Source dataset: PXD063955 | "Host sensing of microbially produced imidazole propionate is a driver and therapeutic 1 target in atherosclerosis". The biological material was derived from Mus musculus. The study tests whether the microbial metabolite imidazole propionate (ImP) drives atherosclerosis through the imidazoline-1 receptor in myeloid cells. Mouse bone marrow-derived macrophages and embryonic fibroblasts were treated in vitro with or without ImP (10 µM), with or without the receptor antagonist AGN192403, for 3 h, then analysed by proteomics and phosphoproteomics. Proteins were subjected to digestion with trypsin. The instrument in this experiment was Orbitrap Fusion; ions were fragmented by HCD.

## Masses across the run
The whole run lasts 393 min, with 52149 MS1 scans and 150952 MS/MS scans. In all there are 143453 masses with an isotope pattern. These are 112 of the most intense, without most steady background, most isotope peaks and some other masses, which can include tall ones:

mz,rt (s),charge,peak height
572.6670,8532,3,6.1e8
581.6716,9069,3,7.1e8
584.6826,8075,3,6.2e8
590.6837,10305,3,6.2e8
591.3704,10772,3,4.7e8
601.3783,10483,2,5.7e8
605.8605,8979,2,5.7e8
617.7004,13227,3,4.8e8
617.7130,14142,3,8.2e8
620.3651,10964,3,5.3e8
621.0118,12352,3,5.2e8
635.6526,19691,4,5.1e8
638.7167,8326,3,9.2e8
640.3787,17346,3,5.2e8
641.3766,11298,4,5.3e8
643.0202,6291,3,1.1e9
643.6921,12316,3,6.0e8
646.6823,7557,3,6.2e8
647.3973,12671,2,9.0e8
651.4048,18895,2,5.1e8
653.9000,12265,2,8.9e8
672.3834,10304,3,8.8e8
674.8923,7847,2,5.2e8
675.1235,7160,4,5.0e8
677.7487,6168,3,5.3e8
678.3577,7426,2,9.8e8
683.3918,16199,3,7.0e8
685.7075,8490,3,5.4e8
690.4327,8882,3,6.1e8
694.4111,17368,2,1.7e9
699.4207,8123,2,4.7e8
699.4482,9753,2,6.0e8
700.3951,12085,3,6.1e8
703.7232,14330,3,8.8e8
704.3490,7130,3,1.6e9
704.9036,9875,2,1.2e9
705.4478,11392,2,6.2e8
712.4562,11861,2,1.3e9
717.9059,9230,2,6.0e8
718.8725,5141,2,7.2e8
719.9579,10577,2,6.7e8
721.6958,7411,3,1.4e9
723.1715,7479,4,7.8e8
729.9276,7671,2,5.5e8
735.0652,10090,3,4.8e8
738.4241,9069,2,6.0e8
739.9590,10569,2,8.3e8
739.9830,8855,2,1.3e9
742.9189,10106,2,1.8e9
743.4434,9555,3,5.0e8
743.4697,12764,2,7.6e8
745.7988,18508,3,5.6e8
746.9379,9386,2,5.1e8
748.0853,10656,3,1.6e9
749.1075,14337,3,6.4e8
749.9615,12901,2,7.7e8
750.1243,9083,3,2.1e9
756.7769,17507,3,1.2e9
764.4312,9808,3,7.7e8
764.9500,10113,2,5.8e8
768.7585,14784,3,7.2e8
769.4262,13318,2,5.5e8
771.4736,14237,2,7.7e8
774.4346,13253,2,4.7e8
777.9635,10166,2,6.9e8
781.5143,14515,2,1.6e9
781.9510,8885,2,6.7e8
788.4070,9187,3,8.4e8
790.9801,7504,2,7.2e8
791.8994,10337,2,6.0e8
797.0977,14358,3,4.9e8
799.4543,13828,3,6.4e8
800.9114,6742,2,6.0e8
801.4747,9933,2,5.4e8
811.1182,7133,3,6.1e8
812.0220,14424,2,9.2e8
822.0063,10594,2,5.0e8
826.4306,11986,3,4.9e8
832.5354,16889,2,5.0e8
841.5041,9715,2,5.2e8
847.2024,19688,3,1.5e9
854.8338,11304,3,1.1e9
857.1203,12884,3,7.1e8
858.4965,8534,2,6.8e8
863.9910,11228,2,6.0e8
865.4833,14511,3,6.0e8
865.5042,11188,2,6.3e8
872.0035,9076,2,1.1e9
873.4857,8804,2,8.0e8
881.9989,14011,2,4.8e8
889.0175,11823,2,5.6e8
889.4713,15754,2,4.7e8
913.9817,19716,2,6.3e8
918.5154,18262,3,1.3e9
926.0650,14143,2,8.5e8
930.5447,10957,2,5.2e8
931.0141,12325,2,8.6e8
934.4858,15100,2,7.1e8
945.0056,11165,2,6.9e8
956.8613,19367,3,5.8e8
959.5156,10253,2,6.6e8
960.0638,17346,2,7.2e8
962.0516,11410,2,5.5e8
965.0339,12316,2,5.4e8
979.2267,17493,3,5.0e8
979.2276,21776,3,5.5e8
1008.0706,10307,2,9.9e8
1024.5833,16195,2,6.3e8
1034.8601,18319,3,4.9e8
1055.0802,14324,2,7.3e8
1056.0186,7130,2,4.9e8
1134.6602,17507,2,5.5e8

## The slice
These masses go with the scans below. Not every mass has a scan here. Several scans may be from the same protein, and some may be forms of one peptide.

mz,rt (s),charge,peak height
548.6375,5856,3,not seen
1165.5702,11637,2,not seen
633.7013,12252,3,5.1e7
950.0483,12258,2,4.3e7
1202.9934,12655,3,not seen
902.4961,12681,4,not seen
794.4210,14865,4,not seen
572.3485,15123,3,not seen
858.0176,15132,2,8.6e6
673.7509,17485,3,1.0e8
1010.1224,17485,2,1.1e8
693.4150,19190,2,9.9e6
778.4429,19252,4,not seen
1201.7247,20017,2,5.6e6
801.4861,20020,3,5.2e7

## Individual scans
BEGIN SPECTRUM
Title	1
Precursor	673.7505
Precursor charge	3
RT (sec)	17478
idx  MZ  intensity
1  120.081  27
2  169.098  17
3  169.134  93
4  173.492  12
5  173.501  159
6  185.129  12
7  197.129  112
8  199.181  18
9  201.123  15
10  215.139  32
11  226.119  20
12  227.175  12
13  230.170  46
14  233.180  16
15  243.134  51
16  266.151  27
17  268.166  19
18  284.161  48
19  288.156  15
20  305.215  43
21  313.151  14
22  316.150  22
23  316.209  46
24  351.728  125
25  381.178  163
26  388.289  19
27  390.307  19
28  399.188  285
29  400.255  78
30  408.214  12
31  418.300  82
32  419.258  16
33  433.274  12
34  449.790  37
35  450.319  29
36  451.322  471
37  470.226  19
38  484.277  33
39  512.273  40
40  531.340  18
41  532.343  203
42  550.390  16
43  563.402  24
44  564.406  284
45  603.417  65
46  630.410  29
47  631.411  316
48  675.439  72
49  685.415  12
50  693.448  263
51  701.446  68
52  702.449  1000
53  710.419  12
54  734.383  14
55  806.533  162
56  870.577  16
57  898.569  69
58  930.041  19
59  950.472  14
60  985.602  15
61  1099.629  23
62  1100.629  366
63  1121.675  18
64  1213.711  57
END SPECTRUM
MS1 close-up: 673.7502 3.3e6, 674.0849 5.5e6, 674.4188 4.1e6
Ion assignments:
169.10	AP internal
169.13	PV-CO internal
197.13	PV internal
199.18	II-CO internal
215.14	IE-CO internal
227.18	II internal
243.13	IE internal
266.15	PVS-H2O internal
268.17	VAP internal
284.16	PVS internal
305.22	cleaved tag
316.15	SDI internal
390.31	a1
399.19	PVSD internal
418.30	b1
451.32	y1
512.27	PVSDI internal
532.34	b2
564.41	y2
603.42	a3
631.41	b3
675.44	y3-H2O
693.45	y3
702.45	b4
806.53	y4
870.58	a6
898.57	b6
985.60	b7
1100.63	b8
1121.68	y7
1213.71	b9
Leading candidate: [+304.2071]-LNVAPVSDIIEIK[+304.2071]
Confidence in the match: firm, 99%
Alternatives: none in contention
Protein: Electron transfer flavoprotein subunit alpha, mitochondrial (Etfa, Q99LC5)

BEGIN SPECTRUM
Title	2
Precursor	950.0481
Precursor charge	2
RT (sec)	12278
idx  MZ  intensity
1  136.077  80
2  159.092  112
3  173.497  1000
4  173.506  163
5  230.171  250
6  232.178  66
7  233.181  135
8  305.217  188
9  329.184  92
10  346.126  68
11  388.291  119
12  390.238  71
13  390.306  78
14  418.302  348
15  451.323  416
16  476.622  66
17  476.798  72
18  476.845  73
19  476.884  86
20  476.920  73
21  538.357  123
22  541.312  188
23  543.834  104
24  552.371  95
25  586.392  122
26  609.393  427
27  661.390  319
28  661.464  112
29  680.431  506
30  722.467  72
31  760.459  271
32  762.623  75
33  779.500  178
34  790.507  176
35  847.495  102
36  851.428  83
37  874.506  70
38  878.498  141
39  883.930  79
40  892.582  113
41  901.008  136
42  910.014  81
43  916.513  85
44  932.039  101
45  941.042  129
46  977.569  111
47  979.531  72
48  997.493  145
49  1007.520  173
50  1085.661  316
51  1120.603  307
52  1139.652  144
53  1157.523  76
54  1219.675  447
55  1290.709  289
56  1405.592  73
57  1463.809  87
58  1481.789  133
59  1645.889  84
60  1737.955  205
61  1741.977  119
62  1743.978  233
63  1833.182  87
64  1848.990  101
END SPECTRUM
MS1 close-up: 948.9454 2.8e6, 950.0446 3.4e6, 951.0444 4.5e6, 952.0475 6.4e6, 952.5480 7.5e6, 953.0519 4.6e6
Ion assignments:
305.22	cleaved tag
329.18	VAGT internal
390.31	a1
418.30	b1
451.32	y1
552.37	y2
609.39	y3
661.39	b4
680.43	y4
760.46	b5
779.50	y5
847.50	b6
892.58	y6
941.04	prec-H2O^2+
979.53	a7
1007.52	b7
1120.60	b8
1139.65	y8
1219.68	b9
1290.71	b10
1463.81	y12-H2O
1481.79	y12
Leading candidate: [+304.2071]-LGGEVSC[+57.0215]LVAGTK[+304.2071]
Confidence in the match: firm, 99%
Alternatives: none in contention
Protein: Electron transfer flavoprotein subunit alpha, mitochondrial (Etfa, Q99LC5)

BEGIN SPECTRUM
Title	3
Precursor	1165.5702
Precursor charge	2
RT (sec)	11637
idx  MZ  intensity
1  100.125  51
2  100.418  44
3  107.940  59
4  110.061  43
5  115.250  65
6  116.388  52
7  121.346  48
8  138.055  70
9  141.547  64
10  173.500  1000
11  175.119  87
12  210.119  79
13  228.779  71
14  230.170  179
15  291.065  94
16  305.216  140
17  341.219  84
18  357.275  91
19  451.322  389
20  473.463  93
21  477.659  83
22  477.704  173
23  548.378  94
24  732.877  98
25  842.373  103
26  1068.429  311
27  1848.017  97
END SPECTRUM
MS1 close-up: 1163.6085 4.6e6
Ion assignments: no ion series assigned
Leading candidate: no reliable match

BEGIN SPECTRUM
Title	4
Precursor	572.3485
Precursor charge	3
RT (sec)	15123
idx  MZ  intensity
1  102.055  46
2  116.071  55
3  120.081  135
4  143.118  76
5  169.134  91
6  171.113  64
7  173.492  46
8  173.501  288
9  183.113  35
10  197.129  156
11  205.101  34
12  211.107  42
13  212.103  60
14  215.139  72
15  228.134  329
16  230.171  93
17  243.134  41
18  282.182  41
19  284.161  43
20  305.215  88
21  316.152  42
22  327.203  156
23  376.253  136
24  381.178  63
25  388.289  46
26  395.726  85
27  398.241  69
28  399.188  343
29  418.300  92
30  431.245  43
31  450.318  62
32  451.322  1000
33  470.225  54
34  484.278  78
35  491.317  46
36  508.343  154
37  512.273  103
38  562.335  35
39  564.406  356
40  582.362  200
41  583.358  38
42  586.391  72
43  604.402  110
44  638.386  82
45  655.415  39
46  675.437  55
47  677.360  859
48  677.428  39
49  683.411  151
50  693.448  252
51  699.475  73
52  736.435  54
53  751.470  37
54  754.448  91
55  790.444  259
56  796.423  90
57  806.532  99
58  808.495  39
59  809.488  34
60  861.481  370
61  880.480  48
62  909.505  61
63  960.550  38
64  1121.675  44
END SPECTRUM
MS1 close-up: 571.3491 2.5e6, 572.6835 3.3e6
Compared with scan 1, this peptide measures about 304.21 Da lighter. The peaks in common include scan 1's y1, y2, y3, y4 and y7. Shifted by that mass: that scan's b2 to 228.13, b3 to 327.20, b4 to 398.24, b8 to 796.42, b9 to 909.51.
Ion assignments:
102.06	Imm-E
211.11	b2-NH3
228.13	b2
284.16	PVS internal
305.22	cleaved tag
316.15	SDI internal
327.20	b3
398.24	b4
399.19	PVSD internal
451.32	y1
512.27	PVSDI internal
564.41	y2
675.44	y3-H2O
693.45	y3
796.42	b8
806.53	y4
909.51	b9
1121.68	y7
Leading candidate: LNVAPVSDIIEIK[+304.2071]
Confidence in the match: firm, 99%
Alternatives: none in contention
Protein: Electron transfer flavoprotein subunit alpha, mitochondrial (Etfa, Q99LC5)

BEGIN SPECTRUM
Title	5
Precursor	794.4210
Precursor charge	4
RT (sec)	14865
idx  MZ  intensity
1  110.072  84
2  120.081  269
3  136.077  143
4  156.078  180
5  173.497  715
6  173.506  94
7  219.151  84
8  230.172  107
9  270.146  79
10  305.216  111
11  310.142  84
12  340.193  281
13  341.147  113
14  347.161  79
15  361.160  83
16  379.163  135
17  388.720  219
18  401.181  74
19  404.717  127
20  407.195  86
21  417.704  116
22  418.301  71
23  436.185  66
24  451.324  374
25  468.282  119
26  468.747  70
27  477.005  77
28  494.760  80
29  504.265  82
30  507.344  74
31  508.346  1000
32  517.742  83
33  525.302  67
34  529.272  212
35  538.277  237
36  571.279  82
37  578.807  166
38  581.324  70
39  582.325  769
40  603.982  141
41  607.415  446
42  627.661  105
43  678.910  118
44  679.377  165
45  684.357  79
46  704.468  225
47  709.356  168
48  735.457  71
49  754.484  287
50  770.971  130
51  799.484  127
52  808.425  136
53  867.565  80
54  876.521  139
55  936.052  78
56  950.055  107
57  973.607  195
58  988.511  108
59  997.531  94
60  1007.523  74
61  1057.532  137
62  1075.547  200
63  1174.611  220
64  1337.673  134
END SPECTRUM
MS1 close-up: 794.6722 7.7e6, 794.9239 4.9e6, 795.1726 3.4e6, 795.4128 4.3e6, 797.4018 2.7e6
Ion assignments:
120.08	Imm-F
136.08	Imm-Y
305.22	cleaved tag
310.14	PPD internal
401.18	SGQQ internal
407.20	PPPD internal
436.19	YSGQ internal
451.32	y1
468.28	b1
508.35	y2
525.30	b2
571.28	PSVGTE internal
582.33	b3
607.42	y3
679.38	b4
754.48	y4
867.57	y5
988.51	b7
1057.53	b8-H2O
1075.55	b8
1174.61	b9
1337.67	b10
Leading candidate: [+304.2071]-YGGPPPDSVYSGQQPSVGTEIFVGK[+304.2071]
Confidence in the match: firm, 99%
Alternatives: none in contention
Protein: Heterogeneous nuclear ribonucleoprotein Q (Syncrip, Q7TMK9)

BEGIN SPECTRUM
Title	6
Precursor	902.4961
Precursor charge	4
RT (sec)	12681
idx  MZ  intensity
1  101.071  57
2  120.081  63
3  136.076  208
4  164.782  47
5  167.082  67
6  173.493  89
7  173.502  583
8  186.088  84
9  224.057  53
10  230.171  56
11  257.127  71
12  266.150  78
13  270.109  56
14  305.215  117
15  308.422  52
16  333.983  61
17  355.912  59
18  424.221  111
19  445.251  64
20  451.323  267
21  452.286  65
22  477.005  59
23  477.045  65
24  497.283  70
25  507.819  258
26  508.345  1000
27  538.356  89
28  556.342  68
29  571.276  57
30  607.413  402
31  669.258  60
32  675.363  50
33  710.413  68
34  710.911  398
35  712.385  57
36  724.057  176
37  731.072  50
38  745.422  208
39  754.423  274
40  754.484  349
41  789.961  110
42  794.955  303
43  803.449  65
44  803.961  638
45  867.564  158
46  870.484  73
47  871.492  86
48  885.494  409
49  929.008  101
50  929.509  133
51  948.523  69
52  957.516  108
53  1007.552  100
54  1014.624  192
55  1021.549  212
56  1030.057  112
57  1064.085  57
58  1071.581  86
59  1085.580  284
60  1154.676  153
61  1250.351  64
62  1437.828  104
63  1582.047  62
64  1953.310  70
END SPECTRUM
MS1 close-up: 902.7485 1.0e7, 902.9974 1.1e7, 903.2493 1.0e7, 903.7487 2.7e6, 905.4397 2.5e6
Against scan 5, this peptide measures about 432.30 Da heavier. Recurring here: scan 5's y1, y2, y3, y4 and y5. Moved by the same mass: scan 5's b3 to 1014.62 (b4 here).
Ion assignments:
101.07	Imm-Q
120.08	Imm-F
136.08	Imm-Y
186.09	GQ internal
257.13	QQ internal
305.22	cleaved tag
451.32	y1
507.82	b4^2+
508.35	y2
556.34	b5^2+
571.28	PSVGTE internal
607.41	y3
710.41	y11-H2O^2+
710.91	b8^2+
745.42	b9-H2O^2+
754.42	b9^2+
754.48	y4
794.96	b10-H2O^2+
803.96	b10^2+
867.56	y5
885.49	b11^2+
929.01	b12^2+
929.51	b12^2+ isotope
948.52	b13-H2O^2+
957.52	b13^2+
1014.62	b4
1021.55	b14^2+
1085.58	b15^2+
1154.68	y8
1437.83	y11
Leading candidate: [+304.2071]-K[+304.2071]YGGPPPDSVYSGQQPSVGTEIFVGK[+304.2071]
Confidence in the match: firm, 99%
Alternatives: none in contention
Protein: Heterogeneous nuclear ribonucleoprotein Q (Syncrip, Q7TMK9)

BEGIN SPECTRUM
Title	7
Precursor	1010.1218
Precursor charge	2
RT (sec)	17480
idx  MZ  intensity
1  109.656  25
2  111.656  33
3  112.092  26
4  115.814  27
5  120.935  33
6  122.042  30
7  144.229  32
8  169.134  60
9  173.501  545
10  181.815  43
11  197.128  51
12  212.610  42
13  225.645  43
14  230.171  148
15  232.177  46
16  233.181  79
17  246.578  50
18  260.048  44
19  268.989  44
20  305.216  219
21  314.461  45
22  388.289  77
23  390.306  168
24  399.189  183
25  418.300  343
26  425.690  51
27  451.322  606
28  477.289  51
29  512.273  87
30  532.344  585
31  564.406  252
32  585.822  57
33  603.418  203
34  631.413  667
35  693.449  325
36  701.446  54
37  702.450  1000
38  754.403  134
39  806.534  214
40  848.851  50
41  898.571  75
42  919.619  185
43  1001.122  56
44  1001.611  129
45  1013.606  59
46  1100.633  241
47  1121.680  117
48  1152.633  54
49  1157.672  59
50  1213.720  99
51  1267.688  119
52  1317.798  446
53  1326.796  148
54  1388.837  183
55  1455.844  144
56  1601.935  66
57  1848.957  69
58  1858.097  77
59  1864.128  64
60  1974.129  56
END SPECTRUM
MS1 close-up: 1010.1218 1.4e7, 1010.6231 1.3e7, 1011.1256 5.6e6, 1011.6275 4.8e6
Same neutral mass as scan 1, at another charge and at about the same time. The peaks in common include scan 1's b6, b8, b9, y1, y2, y3, y4 and y7.
Ion assignments:
169.13	PV-CO internal
197.13	PV internal
305.22	cleaved tag
390.31	a1
399.19	PVSD internal
418.30	b1
451.32	y1
512.27	PVSDI internal
532.34	b2
564.41	y2
603.42	a3
631.41	b3
693.45	y3
702.45	b4
806.53	y4
898.57	b6
919.62	y5
1001.12	prec-H2O^2+
1001.61	prec-NH3^2+
1100.63	b8
1121.68	y7
1213.72	b9
1317.80	y9
1326.80	b10
1388.84	y10
1455.84	b11
Leading candidate: [+304.2071]-LNVAPVSDIIEIK[+304.2071]
Confidence in the match: firm, 99%
Alternatives: none in contention
Protein: Electron transfer flavoprotein subunit alpha, mitochondrial (Etfa, Q99LC5)

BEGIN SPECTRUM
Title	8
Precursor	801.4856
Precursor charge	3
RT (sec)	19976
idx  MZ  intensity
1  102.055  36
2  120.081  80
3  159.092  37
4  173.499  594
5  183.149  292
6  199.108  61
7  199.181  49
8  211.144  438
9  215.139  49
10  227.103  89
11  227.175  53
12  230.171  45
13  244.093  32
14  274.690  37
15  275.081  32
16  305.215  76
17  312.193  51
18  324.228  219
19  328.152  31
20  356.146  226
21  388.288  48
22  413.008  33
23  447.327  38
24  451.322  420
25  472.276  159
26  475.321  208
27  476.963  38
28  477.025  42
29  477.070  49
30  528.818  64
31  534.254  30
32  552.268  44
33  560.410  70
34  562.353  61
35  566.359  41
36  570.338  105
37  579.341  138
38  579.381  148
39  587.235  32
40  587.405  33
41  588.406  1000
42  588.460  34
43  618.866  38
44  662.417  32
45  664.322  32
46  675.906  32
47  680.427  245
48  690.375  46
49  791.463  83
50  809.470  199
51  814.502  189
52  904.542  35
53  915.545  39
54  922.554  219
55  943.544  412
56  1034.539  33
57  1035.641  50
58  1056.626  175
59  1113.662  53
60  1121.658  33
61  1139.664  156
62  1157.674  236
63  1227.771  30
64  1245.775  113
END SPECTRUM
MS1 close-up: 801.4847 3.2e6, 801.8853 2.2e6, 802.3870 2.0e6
Ion assignments:
102.06	Imm-E
183.15	LP-CO internal
199.11	TP internal
199.18	LL-CO internal
211.14	LP internal
215.14	LT internal
227.10	PE internal
227.18	LL internal
305.22	cleaved tag
312.19	LTP internal
324.23	LLP internal
356.15	PEE internal
447.33	a2
451.32	y1
475.32	b2
560.41	a3
562.35	y2-NH3
566.36	PLILE internal
579.38	y2
588.41	b3
662.42	y3-H2O
680.43	y3
791.46	y4-H2O
809.47	y4
814.50	b5
904.54	y5-H2O
915.55	a6
922.55	y5
943.54	b6
1035.64	y6
1056.63	b7
1139.66	b8-H2O
1157.67	b8
1227.77	y8-H2O
1245.78	y8
Leading candidate: [+304.2071]-GLLPEELTPLILETQK[+304.2071]
Confidence in the match: firm, 99%
Alternatives: none in contention
Protein: Electron transfer flavoprotein subunit alpha, mitochondrial (Etfa, Q99LC5)

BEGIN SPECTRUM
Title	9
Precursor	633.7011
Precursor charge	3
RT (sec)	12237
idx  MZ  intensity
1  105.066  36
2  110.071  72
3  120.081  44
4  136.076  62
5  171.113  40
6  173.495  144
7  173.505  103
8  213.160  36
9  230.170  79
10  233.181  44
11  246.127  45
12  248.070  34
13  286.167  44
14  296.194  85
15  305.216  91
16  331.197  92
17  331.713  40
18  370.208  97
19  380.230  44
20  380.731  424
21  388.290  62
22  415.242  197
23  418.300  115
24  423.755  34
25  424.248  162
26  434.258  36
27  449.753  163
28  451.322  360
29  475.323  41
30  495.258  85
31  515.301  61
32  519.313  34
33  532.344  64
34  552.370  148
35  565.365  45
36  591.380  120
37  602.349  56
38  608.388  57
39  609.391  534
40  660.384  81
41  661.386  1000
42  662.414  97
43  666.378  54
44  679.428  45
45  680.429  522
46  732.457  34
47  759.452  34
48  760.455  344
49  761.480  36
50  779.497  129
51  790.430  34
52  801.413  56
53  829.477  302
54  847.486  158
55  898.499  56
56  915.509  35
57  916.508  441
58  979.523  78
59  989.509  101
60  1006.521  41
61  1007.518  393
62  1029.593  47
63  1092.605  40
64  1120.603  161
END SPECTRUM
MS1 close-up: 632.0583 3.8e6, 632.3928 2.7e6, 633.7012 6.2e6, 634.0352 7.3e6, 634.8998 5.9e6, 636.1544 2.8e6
Same neutral mass as scan 2, in a different charge state. The peaks in common include scan 2's b6, b7, b8, y1, y2, y3, y4 and y5.
Ion assignments:
171.11	VA internal
213.16	LV internal
248.07	SC[+57.0215] internal
296.19	y3-H2O^2+
305.22	cleaved tag
331.71	y4-H2O^2+
418.30	b1
451.32	y1
475.32	b2
532.34	b3
552.37	y2
591.38	y3-H2O
609.39	y3
661.39	b4
662.41	y4-H2O
680.43	y4
732.46	a5
760.46	b5
761.48	y5-H2O
779.50	y5
829.48	b6-H2O
847.49	b6
979.52	a7
989.51	b7-H2O
1007.52	b7
1092.61	a8
1120.60	b8
Leading candidate: [+304.2071]-LGGEVSC[+57.0215]LVAGTK[+304.2071]
Confidence in the match: firm, 99%
Alternatives: none in contention
Protein: Electron transfer flavoprotein subunit alpha, mitochondrial (Etfa, Q99LC5)

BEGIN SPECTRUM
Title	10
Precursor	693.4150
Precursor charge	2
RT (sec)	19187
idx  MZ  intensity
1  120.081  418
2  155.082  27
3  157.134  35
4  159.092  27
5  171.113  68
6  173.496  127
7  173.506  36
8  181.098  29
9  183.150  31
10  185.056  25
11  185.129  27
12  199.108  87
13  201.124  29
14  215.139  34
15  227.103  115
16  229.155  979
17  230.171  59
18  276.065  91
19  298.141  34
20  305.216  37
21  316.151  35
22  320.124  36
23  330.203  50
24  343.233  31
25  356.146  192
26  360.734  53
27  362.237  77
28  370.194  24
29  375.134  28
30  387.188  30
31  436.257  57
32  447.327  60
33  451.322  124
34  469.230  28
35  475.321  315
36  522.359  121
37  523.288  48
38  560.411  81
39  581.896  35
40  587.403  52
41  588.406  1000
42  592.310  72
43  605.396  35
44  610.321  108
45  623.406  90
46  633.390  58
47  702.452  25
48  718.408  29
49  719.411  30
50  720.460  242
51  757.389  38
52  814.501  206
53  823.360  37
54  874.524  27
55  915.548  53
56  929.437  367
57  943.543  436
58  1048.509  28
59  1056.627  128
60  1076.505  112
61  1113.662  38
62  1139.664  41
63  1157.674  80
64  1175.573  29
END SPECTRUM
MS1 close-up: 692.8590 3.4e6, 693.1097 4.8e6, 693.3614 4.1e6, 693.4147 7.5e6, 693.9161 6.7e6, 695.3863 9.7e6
Compared with scan 8, this peptide measures about 1016.62 Da lighter. Shared peaks include that scan's b2, b3, b5, b6, b7 and b8. Moved by the same mass: that scan's y8 to 229.16 (y2 here).
Ion assignments:
171.11	TP-CO internal
181.10	TP-H2O internal
199.11	TP internal
215.14	LT internal
227.10	PE internal
229.16	y2
305.22	cleaved tag
330.20	y3
356.15	PEE internal
362.24	b1
447.33	a2
469.23	LPEE internal
475.32	b2
560.41	a3
588.41	b3
814.50	b5
915.55	a6
943.54	b6
1056.63	b7
1139.66	b8-H2O
1157.67	b8
Leading candidate: [+304.2071]-GLLPEELTPL
Confidence in the match: firm, 99%
Alternatives: none in contention
Protein: Electron transfer flavoprotein subunit alpha, mitochondrial (Etfa, Q99LC5)

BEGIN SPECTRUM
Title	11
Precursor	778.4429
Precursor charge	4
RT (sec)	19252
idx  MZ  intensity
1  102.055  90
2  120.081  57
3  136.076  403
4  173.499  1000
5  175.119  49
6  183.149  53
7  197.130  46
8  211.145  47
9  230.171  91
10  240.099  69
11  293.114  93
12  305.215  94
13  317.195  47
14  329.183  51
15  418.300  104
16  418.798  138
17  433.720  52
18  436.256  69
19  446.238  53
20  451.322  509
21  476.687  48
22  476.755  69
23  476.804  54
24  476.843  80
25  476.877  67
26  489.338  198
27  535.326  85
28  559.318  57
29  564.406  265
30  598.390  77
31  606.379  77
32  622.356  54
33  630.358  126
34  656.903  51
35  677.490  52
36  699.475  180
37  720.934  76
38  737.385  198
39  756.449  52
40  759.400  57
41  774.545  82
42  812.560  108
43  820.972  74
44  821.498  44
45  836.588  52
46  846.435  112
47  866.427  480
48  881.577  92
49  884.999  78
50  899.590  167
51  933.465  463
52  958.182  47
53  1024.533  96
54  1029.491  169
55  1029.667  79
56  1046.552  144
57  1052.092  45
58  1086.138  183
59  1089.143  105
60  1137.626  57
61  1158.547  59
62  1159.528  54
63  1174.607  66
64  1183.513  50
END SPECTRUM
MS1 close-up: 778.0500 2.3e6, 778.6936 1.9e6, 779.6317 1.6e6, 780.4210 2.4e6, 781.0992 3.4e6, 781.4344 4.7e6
Ion assignments:
102.06	Imm-E
305.22	cleaved tag
418.30	b1
451.32	y1
489.34	b2
564.41	y2
677.49	y3
699.48	b4
774.55	y4
812.56	b5
881.58	b6-H2O
899.59	b6
1029.67	y7
Leading candidate: [+304.2071]-LAPLLSPPSPDGDSTLESPTGPLLK[+304.2071]
Confidence in the match: good, 90%
Alternatives: none in contention
Protein: Inner nuclear membrane protein Man1 (Lemd3, Q9WU40)

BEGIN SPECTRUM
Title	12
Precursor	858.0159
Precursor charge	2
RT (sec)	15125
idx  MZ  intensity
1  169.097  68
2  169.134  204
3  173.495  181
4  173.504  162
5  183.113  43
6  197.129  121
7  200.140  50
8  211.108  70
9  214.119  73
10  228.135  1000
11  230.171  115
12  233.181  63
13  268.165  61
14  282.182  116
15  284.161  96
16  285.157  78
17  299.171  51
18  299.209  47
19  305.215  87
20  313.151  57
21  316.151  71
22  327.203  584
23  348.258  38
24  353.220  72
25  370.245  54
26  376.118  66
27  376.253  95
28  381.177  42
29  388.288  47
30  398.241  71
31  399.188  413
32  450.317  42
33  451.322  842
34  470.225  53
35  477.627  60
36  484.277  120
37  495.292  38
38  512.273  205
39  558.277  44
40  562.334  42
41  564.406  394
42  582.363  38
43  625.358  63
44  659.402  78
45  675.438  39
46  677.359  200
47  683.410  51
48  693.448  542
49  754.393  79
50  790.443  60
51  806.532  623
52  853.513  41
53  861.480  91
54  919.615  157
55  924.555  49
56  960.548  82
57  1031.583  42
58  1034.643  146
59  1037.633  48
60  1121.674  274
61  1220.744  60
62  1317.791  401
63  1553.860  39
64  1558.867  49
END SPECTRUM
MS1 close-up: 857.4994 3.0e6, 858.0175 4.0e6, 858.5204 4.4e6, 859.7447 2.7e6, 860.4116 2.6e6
Same neutral mass as scan 4, in a different charge state and at about the same time. Recurring here: scan 4's b2, b3, b4, y1, y2, y3, y4 and y7.
Ion assignments:
169.10	AP internal
169.13	PV-CO internal
197.13	PV internal
200.14	a2
211.11	b2-NH3
214.12	NV internal
228.14	b2
268.17	VAP internal
284.16	PVS internal
285.16	NVA internal
299.21	a3
305.22	cleaved tag
316.15	SDI internal
327.20	b3
370.25	a4
398.24	b4
399.19	PVSD internal
451.32	y1
495.29	b5
512.27	PVSDI internal
564.41	y2
625.36	PVSDII internal
659.40	y9^2+
675.44	y3-H2O
693.45	y3
806.53	y4
919.62	y5
1034.64	y6
1121.67	y7
1220.74	y8
1317.79	y9
Leading candidate: LNVAPVSDIIEIK[+304.2071]
Confidence in the match: firm, 99%
Alternatives: none in contention
Protein: Electron transfer flavoprotein subunit alpha, mitochondrial (Etfa, Q99LC5)

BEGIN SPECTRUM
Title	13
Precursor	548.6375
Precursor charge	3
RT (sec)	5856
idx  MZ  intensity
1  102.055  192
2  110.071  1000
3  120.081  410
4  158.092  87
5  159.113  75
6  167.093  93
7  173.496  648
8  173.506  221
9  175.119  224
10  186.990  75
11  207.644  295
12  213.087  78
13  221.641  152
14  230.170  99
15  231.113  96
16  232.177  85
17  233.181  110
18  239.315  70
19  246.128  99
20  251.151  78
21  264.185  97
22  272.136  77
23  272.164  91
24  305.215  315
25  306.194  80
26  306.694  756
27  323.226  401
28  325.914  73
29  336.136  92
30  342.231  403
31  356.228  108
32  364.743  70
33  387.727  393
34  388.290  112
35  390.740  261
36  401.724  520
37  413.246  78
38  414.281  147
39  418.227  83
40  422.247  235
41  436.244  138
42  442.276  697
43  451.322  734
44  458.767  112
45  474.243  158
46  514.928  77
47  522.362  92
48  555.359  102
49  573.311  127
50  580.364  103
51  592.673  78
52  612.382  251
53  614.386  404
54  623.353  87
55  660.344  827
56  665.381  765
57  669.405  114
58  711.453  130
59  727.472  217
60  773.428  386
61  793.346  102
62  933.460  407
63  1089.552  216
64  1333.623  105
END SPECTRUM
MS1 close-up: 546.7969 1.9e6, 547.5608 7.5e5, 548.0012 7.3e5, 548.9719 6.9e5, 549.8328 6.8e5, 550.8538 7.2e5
Ion assignments:
110.07	Imm-H
158.09	y1-NH3
175.12	y1
221.64	b1^2+
272.14	y2-NH3
305.22	cleaved tag
306.69	b3^2+
356.23	b4^2+
414.28	a1
436.24	b5^2+
442.28	b1
474.24	y4
555.36	b2
573.31	y5
612.38	b3
660.34	y6
711.45	b4
773.43	y7
933.46	y8
1089.55	y10
Leading candidate: [+304.2071]-HIGVC[+57.0215]ISVANNR
Confidence in the match: tentative, 50%
Alternatives: [+304.2071]-HLGVC[+57.0215]ISVANNR [tentative, 50%]
The sequence fits with Ile and with Leu.
Protein: Heterogeneous nuclear ribonucleoprotein Q (Syncrip, Q7TMK9)

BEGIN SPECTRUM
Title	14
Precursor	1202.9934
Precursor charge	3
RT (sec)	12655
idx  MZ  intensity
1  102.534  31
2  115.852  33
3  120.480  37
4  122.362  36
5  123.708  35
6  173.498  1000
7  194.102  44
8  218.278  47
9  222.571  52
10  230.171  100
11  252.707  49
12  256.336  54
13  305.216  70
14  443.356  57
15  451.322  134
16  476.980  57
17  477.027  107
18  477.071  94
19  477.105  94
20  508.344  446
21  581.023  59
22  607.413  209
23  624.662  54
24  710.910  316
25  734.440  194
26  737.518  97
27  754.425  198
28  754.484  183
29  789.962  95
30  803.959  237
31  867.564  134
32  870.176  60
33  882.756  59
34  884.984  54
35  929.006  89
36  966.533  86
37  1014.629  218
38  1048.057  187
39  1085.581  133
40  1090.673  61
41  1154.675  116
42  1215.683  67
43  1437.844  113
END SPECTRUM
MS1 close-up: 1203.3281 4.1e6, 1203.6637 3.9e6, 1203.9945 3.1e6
The same neutral mass as scan 6, in a different charge state and at about the same time. Shared peaks include scan 6's b15^2+, y1, y2, y3, y4, y5, y8 and y11.
Ion assignments:
305.22	cleaved tag
451.32	y1
508.34	y2
607.41	y3
710.91	b8^2+
737.52	b1
754.43	b9^2+
754.48	y4
803.96	b10^2+
867.56	y5
929.01	b12^2+
1014.63	b4
1085.58	b15^2+
1154.68	y8
1437.84	y11
Leading candidate: [+304.2071]-K[+304.2071]YGGPPPDSVYSGQQPSVGTEIFVGK[+304.2071]
Confidence in the match: firm, 99%
Alternatives: none in contention
Protein: Heterogeneous nuclear ribonucleoprotein Q (Syncrip, Q7TMK9)

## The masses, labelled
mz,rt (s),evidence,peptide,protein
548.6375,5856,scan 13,[+304.2071]-HIGVC[+57.0215]ISVANNR (I or L uncertain),Syncrip
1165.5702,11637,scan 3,unknown,-
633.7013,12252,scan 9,[+304.2071]-LGGEVSC[+57.0215]LVAGTK[+304.2071],Etfa
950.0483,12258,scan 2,[+304.2071]-LGGEVSC[+57.0215]LVAGTK[+304.2071],Etfa
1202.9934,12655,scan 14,[+304.2071]-K[+304.2071]YGGPPPDSVYSGQQPSVGTEIFVGK[+304.2071],Syncrip
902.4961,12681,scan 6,[+304.2071]-K[+304.2071]YGGPPPDSVYSGQQPSVGTEIFVGK[+304.2071],Syncrip
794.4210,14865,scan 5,[+304.2071]-YGGPPPDSVYSGQQPSVGTEIFVGK[+304.2071],Syncrip
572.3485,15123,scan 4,LNVAPVSDIIEIK[+304.2071],Etfa
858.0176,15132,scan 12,LNVAPVSDIIEIK[+304.2071],Etfa
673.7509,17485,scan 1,[+304.2071]-LNVAPVSDIIEIK[+304.2071],Etfa
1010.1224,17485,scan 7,[+304.2071]-LNVAPVSDIIEIK[+304.2071],Etfa
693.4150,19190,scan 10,[+304.2071]-GLLPEELTPL,Etfa
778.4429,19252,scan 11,[+304.2071]-LAPLLSPPSPDGDSTLESPTGPLLK[+304.2071],Lemd3
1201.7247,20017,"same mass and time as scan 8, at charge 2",[+304.2071]-GLLPEELTPLILETQK[+304.2071],Etfa
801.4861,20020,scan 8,[+304.2071]-GLLPEELTPLILETQK[+304.2071],Etfa

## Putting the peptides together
- Scans 1, 2, 4, 7, 8, 9, 10 and 12: 4 peptides of Electron transfer flavoprotein subunit alpha, mitochondrial (Etfa, Q99LC5). These scans cover residues 47-59, 86-101 and 127-139 of its 333 residues.
- Scans 5, 6, 13 and 14: 3 peptides of Heterogeneous nuclear ribonucleoprotein Q (Syncrip, Q7TMK9). These scans cover residues 143-168 and 233-244 of its 623 residues.